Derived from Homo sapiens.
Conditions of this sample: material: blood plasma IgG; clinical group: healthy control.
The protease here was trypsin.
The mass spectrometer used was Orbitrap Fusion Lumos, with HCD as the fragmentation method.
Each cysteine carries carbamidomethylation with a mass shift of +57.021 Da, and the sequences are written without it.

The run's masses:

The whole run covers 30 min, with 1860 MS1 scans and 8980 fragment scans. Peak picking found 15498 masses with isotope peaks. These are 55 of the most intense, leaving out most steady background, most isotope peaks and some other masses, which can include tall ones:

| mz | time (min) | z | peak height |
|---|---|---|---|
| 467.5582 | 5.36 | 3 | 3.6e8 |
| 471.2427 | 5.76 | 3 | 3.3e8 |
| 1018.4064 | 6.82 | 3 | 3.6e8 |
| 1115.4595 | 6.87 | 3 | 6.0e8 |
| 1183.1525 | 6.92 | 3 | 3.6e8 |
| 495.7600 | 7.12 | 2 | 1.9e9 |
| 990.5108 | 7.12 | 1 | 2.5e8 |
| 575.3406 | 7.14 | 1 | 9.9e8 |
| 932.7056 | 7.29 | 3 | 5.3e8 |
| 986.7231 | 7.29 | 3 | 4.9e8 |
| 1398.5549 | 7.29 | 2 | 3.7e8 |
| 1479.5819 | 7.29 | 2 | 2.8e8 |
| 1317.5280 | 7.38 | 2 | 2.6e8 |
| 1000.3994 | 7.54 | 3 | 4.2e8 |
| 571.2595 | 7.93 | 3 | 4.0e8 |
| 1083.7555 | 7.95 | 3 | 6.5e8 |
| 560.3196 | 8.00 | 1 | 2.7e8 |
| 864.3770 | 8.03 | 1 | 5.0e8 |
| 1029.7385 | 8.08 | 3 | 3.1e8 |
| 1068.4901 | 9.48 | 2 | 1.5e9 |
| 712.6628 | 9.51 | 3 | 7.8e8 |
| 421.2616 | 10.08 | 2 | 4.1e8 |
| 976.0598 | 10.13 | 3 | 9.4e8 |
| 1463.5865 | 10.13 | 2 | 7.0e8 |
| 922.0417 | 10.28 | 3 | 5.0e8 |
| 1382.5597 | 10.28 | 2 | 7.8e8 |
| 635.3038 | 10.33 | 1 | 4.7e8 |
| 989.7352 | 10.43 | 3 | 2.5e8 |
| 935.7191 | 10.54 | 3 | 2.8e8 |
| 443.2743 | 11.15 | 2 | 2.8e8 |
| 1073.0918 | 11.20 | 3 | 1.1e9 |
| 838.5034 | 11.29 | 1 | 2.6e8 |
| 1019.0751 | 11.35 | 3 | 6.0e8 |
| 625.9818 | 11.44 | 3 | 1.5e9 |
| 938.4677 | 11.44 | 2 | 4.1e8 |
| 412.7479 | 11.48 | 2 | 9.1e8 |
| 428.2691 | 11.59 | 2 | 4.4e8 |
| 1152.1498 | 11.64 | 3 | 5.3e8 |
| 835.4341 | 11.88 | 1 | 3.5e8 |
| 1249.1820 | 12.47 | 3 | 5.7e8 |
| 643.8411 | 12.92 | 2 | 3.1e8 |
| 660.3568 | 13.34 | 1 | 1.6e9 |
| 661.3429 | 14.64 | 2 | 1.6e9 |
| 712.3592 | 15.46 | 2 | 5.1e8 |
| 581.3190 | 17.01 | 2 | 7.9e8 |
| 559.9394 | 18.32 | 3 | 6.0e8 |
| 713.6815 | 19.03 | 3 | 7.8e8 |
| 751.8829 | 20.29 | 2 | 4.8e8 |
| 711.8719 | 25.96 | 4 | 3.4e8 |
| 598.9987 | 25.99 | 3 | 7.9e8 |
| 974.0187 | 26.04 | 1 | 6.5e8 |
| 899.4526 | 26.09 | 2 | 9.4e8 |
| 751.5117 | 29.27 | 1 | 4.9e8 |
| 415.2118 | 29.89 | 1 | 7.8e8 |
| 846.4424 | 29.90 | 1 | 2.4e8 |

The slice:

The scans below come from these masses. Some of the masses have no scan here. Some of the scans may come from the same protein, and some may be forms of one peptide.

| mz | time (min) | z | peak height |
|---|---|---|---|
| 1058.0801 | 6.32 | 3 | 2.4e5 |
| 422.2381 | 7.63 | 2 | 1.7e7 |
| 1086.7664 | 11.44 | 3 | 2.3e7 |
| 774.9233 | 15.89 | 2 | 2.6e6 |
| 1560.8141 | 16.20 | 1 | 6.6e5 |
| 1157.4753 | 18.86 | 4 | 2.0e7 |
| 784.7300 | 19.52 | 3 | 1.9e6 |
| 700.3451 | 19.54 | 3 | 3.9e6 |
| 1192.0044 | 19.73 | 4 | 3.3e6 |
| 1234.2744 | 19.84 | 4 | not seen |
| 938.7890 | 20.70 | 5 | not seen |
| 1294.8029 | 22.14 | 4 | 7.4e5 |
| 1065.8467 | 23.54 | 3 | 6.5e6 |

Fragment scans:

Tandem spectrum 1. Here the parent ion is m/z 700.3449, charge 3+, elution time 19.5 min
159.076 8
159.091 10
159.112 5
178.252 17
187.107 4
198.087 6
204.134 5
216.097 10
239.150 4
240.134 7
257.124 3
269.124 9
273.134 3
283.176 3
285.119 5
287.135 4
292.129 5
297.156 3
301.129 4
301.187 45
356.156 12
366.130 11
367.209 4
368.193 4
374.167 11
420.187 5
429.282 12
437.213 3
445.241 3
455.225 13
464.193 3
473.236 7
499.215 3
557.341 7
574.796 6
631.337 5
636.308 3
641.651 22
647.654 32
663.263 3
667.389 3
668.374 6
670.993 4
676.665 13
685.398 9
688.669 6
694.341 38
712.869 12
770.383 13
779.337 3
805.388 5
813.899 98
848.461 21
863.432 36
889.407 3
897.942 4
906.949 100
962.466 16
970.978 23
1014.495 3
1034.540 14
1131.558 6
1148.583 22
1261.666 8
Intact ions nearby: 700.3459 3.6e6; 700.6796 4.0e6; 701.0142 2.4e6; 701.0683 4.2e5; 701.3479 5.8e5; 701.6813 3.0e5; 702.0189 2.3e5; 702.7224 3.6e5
Plausible peptides:
1. ASQSVSSYLAWYQQKPGQA [80%]
2. something else [20%]
Peak labels:
y13(2+) 770.383
y14(2+) +S 813.899
y15(2+) +V 863.432
y16(2+) +S 906.949
y17(2+) +Q 970.978
y17(3+) 647.654
y18(2+) +S 1014.495
y18(3+) 676.665
b2 +AS 159.076
b3 +Q 287.135
b4 +S 374.167
b5 +V 473.236
y3-H2O 257.124
y14-NH3(2+) 805.388
y16-H2O(2+) 897.942
y17-NH3(2+) 962.466
b3-H2O 269.124
b4-H2O 356.156
b5-H2O 455.225
a5 445.241
precursor-H2O(3+) 694.341
int. SV-CO 159.112
int. SV 187.107
int. SQ-H2O 198.087
int. SQ 216.097
int. KPG 283.176
int. YQ 292.129
int. YQQ 420.187
Imm-W 159.091

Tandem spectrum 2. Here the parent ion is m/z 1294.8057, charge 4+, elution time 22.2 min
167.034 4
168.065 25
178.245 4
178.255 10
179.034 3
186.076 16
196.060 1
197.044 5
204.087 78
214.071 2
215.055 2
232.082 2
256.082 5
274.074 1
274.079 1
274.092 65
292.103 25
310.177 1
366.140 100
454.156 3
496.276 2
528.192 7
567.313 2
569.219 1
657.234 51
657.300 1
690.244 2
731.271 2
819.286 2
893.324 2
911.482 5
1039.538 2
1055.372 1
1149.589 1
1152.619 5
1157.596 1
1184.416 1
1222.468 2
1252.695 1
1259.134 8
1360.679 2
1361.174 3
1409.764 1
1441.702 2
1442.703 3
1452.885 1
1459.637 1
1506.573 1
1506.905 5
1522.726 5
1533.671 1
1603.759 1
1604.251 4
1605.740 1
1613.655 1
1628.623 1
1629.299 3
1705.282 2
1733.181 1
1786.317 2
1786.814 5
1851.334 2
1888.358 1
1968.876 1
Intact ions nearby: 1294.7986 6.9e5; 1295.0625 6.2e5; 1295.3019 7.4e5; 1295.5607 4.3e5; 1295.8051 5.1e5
Plausible peptides:
1. VTQVYAEN[Glycan:HexNAc5Hex6NeuAc3]GTVLQGSTVASVYK selected as M+1 [90%]
Peak labels:
y2 +YK 310.177
y4 +SV 496.276
y5 +A 567.313
y9 911.482
y10 +Q 1039.538
y11 +L 1152.619
y14 +GTV 1409.764
HexNAc-2H2O oxonium 168.065
HexNAc-H2O oxonium 186.076
HexNAc oxonium 204.087
NeuAc-H2O oxonium 274.092
NeuAc oxonium 292.103
HexHexNAc oxonium 366.140
Hex2HexNAc oxonium 528.192
HexHexNAcNeuAc oxonium 657.234
Y0(2+) 1157.596
Y1(2+) 1259.134
Y2(2+) 1360.679
Y3(2+) 1441.702
Y4(2+) 1522.726
Y5(2+) 1603.759
Y2(2+) iso1 1361.174
Y5(2+) iso1 1604.251

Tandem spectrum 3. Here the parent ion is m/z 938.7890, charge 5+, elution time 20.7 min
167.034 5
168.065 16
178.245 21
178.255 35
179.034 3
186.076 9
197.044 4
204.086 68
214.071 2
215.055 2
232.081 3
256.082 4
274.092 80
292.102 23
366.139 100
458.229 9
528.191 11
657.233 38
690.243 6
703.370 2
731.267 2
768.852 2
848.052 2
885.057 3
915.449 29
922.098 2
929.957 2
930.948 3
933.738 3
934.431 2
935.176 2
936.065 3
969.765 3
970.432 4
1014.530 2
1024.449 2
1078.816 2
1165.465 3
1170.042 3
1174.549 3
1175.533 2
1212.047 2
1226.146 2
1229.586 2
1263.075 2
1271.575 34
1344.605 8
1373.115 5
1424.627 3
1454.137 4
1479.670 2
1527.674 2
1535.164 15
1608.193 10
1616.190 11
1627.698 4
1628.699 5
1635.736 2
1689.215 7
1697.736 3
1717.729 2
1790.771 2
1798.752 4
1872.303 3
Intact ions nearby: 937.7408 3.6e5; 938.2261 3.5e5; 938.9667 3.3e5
Plausible peptides:
1. GLTFQQN[Glycan:HexNAc4Hex5Fuc1NeuAc2]ASSMCVPDQDTAIR [90%]
Peak labels:
y6 703.370
y8 +PD 915.449
y8(2+) 458.229
y9 +V 1014.530
y10 +C 1174.549
y13 +SSM 1479.670
b13 1424.627
HexNAc-2H2O oxonium 168.065
HexNAc-H2O oxonium 186.076
HexNAc oxonium 204.086
NeuAc-H2O oxonium 274.092
NeuAc oxonium 292.102
HexHexNAc oxonium 366.139
Hex2HexNAc oxonium 528.191
HexHexNAcNeuAc oxonium 657.233
Y1(3+) 848.052
Y3(3+) 969.765
Y0(2+) 1170.042
Y1(2+) 1271.575
Y1+Fuc(2+) 1344.605
Y2(2+) 1373.115
Y3(2+) 1454.137
Y4(2+) 1535.164
Y5(2+) 1616.190

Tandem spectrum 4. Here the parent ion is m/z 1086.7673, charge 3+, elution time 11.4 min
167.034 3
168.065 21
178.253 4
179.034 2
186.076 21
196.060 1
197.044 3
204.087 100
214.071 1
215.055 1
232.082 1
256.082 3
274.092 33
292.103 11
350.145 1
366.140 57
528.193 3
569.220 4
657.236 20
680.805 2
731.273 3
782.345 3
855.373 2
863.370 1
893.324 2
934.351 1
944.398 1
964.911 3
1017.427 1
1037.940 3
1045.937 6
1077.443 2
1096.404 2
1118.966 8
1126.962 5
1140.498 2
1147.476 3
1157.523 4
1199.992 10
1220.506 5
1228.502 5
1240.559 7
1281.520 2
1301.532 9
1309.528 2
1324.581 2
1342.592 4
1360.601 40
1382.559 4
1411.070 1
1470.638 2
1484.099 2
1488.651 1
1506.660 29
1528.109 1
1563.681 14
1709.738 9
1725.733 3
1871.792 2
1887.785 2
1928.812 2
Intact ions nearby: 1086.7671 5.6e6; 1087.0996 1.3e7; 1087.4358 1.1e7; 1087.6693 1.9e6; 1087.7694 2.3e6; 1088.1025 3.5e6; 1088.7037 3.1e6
Plausible peptides: not identified

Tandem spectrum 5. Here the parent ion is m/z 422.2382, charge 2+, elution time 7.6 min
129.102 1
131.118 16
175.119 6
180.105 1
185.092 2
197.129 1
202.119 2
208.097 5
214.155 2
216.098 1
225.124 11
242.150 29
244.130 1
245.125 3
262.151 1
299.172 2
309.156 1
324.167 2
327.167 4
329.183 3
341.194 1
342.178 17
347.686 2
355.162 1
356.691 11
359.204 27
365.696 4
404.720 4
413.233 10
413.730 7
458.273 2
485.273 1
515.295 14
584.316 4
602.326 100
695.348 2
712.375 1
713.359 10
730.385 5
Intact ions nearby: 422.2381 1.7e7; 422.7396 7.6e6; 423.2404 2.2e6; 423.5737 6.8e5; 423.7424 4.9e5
Plausible peptides:
1. LQSGVPSR [99%]
Peak labels:
y1 +R 175.119
y2 +S 262.151
y3 +P 359.204
y4 +V 458.273
y5 +G 515.295
y6 +S 602.326
y7 +Q 730.385
y7(2+) 365.696
b2 +LQ 242.150
b3 +S 329.183
b5 +GV 485.273
y2-NH3 245.125
y3-H2O 341.194
y3-NH3 342.178
y6-H2O 584.316
y7-H2O 712.375
y7-NH3 713.359
y7-H2O(2+) 356.691
b2-NH3 225.124
a2 214.155
precursor-H2O(2+) 413.233
precursor-NH3(2+) 413.730
int. PS 185.092
int. VP 197.129
int. QS 216.098
int. SGV 244.130

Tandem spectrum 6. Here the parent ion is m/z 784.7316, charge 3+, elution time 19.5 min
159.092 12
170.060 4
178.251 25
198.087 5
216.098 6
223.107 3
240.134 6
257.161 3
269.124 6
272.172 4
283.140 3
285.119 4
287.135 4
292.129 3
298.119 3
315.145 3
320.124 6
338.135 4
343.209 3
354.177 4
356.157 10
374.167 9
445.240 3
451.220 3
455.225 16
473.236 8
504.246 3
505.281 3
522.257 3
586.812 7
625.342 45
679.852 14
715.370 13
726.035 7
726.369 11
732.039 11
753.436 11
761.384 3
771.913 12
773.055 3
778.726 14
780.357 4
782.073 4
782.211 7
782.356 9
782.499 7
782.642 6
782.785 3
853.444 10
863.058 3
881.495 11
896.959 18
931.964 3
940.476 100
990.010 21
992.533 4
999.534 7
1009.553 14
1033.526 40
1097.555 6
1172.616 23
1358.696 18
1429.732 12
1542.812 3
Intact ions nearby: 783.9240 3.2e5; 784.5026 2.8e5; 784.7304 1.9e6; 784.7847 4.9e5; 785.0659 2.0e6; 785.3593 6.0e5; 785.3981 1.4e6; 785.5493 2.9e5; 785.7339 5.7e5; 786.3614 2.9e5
Plausible peptides:
1. ASQSVSSYLAWYQQKPGQAPR [99%]
Peak labels:
y2 +PR 272.172
y3 +A 343.209
y6 +PGQ 625.342
y7 +K 753.436
y8 +Q 881.495
y9 +Q 1009.553
y9(2+) 505.281
y10 +Y 1172.616
y10(2+) 586.812
y11 +W 1358.696
y11(2+) 679.852
y12 +A 1429.732
y12(2+) 715.370
y13 +L 1542.812
y13(2+) 771.913
y14(2+) +Y 853.444
y15(2+) +S 896.959
y16(2+) +S 940.476
y17(2+) +V 990.010
y18(2+) +S 1033.526
y19(2+) +Q 1097.555
y19(3+) 732.039
b3 +ASQ 287.135
b4 +S 374.167
b5 +V 473.236
y9-NH3 992.533
y16-NH3(2+) 931.964
b3-H2O 269.124
b4-H2O 356.157
b5-H2O 455.225
a5 445.240
precursor-H2O(3+) 778.726
int. SQ-H2O 198.087
int. SQ 216.098
int. QK 257.161
int. PGQ 283.140
int. YQ 292.129
int. SSY-H2O 320.124
int. SSY 338.135
int. PGQA 354.177
int. SSYL 451.220
Imm-W 159.092

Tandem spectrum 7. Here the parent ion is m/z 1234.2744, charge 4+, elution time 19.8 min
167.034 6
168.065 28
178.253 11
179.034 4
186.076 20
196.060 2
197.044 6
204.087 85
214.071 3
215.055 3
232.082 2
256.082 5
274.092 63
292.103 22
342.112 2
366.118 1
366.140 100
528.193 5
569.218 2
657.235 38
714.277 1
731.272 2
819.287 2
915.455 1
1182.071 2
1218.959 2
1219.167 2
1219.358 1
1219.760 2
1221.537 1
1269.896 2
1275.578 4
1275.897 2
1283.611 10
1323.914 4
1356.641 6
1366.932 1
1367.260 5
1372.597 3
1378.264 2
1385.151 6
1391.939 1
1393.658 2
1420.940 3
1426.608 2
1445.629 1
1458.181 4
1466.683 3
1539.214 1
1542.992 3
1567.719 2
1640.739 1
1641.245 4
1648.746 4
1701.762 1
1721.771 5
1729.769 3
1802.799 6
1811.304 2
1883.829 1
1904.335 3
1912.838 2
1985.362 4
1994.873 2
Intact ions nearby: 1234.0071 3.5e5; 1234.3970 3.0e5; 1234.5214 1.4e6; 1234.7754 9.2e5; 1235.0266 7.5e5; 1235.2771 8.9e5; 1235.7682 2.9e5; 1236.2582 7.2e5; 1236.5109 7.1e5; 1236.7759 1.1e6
Plausible peptides: no peptide assigned

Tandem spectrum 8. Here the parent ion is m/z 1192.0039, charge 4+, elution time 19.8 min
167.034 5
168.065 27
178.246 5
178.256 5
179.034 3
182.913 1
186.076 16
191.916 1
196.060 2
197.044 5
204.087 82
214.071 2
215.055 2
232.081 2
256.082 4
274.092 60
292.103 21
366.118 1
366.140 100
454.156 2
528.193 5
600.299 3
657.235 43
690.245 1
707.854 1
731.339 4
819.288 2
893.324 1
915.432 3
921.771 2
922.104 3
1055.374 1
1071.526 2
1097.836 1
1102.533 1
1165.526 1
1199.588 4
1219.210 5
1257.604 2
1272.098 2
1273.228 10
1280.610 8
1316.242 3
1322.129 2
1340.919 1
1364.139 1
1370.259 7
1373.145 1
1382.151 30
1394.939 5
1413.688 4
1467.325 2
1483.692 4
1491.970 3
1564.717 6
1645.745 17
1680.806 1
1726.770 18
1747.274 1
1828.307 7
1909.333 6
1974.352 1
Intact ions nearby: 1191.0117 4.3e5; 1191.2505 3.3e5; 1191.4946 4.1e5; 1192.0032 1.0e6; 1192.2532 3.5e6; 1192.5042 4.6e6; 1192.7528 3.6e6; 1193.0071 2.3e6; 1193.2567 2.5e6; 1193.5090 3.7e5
Plausible peptides: none found

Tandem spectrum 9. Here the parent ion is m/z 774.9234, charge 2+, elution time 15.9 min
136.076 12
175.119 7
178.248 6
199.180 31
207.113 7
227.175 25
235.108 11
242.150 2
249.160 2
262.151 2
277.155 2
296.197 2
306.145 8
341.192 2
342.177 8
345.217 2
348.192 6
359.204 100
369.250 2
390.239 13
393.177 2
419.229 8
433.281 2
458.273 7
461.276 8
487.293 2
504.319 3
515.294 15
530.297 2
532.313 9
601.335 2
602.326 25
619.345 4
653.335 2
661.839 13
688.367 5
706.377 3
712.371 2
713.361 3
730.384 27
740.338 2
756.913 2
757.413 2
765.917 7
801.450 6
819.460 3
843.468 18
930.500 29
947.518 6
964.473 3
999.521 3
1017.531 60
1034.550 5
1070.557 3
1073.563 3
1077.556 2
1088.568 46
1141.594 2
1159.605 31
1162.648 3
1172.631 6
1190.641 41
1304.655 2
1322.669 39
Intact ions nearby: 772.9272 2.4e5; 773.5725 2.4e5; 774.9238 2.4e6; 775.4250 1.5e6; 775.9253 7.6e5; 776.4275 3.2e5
Compared with scan 5, the neutral mass is about 705.37 Da heavier. The peaks in common include that scan's y1, y2, y3, y4, y5, y6 and y7. Shifted by that mass: that scan's b2 to 947.518 (b9 here), b3 to 1034.550 (b10 here), b5 to 1190.641 (b12 here).
Plausible peptides:
1. LIYAASSLQSGVPSR [99%]
Peak labels:
y1 +R 175.119
y2 +S 262.151
y3 +P 359.204
y4 +V 458.273
y5 +G 515.294
y6 +S 602.326
y7 +Q 730.384
y8 +L 843.468
y9 +S 930.500
y10 +S 1017.531
y11 +A 1088.568
y12 +A 1159.605
y13 +Y 1322.669
y13(2+) 661.839
b2 +LI 227.175
b3 +Y 390.239
b4 +A 461.276
b5 +A 532.313
b6 +S 619.345
b7 +S 706.377
b8 +L 819.460
b9 +Q 947.518
b10 +S 1034.550
b12 +GV 1190.641
y3-H2O 341.192
y3-NH3 342.177
y7-H2O 712.371
y7-NH3 713.361
y10-H2O 999.521
y11-H2O 1070.557
y12-H2O 1141.594
y13-H2O 1304.655
b6-H2O 601.335
b7-H2O 688.367
b8-H2O 801.450
b11-H2O 1073.563
b12-H2O 1172.631
a2 199.180
a4 433.281
a5 504.319
a12 1162.648
precursor-H2O(2+) 765.917
int. YA-CO 207.113
int. YA 235.108
int. LQ 242.150
int. IY-CO 249.160
int. IY 277.155
int. YAA 306.145
int. IYA 348.192
int. YAAS 393.177
int. IYAA 419.229
Imm-Y 136.076

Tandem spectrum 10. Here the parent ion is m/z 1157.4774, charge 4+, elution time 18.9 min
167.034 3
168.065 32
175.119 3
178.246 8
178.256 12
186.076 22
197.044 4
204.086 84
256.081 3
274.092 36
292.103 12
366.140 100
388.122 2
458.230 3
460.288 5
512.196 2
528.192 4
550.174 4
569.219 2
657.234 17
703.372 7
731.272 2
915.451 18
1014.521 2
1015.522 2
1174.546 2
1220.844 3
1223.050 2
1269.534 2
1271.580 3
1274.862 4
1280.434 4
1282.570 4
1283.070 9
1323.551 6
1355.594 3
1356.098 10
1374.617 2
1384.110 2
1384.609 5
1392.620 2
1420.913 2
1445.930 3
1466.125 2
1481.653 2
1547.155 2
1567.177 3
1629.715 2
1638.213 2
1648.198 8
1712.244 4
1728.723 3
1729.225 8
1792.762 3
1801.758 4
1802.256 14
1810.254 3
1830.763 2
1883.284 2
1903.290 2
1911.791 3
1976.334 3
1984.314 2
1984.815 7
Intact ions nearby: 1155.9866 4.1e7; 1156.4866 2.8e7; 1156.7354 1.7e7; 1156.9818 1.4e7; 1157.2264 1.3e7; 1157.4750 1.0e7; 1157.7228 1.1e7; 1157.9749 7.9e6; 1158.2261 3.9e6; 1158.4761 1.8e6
Plausible peptides: unidentified

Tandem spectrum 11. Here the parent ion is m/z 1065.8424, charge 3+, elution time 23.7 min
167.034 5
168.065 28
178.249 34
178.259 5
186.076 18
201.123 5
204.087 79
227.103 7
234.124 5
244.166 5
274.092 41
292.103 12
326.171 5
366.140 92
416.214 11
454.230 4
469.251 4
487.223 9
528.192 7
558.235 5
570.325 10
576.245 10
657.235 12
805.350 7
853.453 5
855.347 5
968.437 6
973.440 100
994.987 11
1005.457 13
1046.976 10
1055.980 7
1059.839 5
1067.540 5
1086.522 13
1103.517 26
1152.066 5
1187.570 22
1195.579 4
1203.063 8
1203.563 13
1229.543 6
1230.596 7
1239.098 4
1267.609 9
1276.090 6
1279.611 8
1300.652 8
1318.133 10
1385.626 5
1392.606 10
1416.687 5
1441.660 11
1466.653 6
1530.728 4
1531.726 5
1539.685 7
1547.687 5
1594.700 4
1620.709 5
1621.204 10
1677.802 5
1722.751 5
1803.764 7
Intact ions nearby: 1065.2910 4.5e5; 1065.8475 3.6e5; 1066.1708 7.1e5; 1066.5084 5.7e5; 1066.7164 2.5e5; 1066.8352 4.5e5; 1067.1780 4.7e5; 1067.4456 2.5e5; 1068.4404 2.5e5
Plausible peptides:
1. VTISCTGSSSNIGAGYDVHWYQ[Deamidated]QLPGTAPK [45%]
2. VTISCTGSSSNIGAGYDVHWYQQ[Deamidated]LPGTAPK [40%]
3. something else [15%]
Peak labels under the best match:
y2 +PK 244.166
y6 570.325
y18(2+) 994.987
y21(2+) +SNI 1152.066
y22(2+) +S 1195.579
y23(2+) +S 1239.098
y24(2+) +G 1267.609
y25(2+) +T 1318.133
y27(2+) +SC 1441.660
b2 +VT 201.123
b20(2+) 1046.976
y23-NH3(2+) 1230.596
precursor-H2O(3+) 1059.839

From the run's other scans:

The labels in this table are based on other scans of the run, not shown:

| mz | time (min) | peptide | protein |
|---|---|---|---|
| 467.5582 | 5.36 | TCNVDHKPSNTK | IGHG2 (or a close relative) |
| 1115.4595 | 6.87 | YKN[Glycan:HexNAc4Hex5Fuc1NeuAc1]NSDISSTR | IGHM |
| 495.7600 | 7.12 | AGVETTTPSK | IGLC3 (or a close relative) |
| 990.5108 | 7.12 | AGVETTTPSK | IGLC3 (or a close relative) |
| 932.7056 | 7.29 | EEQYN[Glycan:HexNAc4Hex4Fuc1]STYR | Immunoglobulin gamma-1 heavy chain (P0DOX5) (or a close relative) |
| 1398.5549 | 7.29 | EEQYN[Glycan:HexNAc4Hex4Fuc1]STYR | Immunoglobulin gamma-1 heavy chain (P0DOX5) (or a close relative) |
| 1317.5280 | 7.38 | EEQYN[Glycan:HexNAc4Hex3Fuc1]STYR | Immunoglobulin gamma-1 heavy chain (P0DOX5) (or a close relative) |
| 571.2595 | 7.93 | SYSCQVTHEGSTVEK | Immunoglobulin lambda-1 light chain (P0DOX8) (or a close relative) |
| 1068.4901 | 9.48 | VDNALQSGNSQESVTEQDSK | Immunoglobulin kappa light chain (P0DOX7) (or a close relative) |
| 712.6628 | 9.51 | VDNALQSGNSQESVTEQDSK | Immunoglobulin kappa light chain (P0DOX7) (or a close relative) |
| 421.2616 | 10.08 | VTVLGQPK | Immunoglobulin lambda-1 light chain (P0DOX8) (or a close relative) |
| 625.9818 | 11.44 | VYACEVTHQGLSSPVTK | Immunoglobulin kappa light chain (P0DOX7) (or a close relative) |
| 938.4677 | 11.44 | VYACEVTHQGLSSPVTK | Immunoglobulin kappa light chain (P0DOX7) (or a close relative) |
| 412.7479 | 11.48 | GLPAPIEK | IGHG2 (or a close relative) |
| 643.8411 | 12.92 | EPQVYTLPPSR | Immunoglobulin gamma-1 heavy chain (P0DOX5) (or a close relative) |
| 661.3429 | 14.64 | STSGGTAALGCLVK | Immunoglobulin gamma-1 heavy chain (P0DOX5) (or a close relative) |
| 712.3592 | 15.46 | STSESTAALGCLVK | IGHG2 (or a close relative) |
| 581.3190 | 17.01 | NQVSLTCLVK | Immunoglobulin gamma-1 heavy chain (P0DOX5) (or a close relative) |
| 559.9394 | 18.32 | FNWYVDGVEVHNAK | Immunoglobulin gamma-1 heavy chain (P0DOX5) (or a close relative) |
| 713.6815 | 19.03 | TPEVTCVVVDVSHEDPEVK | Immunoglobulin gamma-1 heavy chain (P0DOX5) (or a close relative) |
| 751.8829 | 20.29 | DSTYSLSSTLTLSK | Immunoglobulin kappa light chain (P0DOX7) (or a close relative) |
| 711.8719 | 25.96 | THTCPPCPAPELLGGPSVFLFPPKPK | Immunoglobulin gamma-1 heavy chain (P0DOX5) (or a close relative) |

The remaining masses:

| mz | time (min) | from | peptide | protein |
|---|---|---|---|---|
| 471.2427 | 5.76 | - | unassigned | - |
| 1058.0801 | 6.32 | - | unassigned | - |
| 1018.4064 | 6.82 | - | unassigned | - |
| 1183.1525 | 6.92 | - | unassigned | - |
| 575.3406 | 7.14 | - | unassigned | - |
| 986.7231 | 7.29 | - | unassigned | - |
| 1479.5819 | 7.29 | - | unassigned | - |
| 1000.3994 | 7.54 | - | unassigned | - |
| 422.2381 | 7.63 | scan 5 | LQSGVPSR | IGKV1-39 (or a close relative) |
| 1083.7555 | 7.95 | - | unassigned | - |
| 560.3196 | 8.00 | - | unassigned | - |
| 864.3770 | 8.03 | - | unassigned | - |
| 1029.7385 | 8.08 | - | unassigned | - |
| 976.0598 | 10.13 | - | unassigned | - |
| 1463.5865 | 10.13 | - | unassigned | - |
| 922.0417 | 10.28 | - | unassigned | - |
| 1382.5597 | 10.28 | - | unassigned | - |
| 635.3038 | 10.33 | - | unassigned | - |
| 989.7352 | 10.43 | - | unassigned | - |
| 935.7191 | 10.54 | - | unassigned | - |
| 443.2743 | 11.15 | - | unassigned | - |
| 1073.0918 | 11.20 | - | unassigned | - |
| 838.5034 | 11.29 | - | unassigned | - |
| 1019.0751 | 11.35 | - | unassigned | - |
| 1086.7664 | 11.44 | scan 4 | unassigned | - |
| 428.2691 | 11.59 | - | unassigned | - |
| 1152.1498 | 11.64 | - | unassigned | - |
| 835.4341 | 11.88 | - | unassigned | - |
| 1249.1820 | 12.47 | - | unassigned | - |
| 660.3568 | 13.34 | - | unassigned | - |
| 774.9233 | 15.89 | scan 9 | LIYAASSLQSGVPSR | IGKV1-39 (or a close relative) |
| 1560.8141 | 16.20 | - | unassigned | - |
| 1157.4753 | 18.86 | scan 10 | unassigned | - |
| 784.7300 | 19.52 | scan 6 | ASQSVSSYLAWYQQKPGQAPR | IGKV3D-11 (or a close relative) |
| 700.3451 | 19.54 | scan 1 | ASQSVSSYLAWYQQKPGQA (uncertain) | IGKV3D-11 (or a close relative), if the peptide is right |
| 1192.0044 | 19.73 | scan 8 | unassigned | - |
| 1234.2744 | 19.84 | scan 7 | unassigned | - |
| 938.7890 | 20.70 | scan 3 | GLTFQQN[Glycan:HexNAc4Hex5Fuc1NeuAc2]ASSMCVPDQDTAIR | IGHM (or a close relative) |
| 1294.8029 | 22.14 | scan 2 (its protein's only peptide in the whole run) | VTQVYAEN[Glycan:HexNAc5Hex6NeuAc3]GTVLQGSTVASVYK selected as M+1 | PON1 (rests on one peptide) |
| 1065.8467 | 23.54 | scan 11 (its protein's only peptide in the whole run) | VTISCTGSSSNIGAGYDVHWYQ[Deamidated]QLPGTAPK (site uncertain) | IGLV1-40 (rests on one peptide) |
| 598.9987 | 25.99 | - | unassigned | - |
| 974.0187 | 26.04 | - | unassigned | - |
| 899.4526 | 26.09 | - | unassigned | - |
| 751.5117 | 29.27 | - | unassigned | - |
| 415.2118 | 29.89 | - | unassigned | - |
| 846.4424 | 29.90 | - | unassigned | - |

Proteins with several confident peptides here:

- Scans 5 and 9: 2 peptides of Immunoglobulin kappa variable 1-39 (IGKV1-39, P01597). These scans cover residues 69-83 of its 117 residues. Each could also come from a close relative.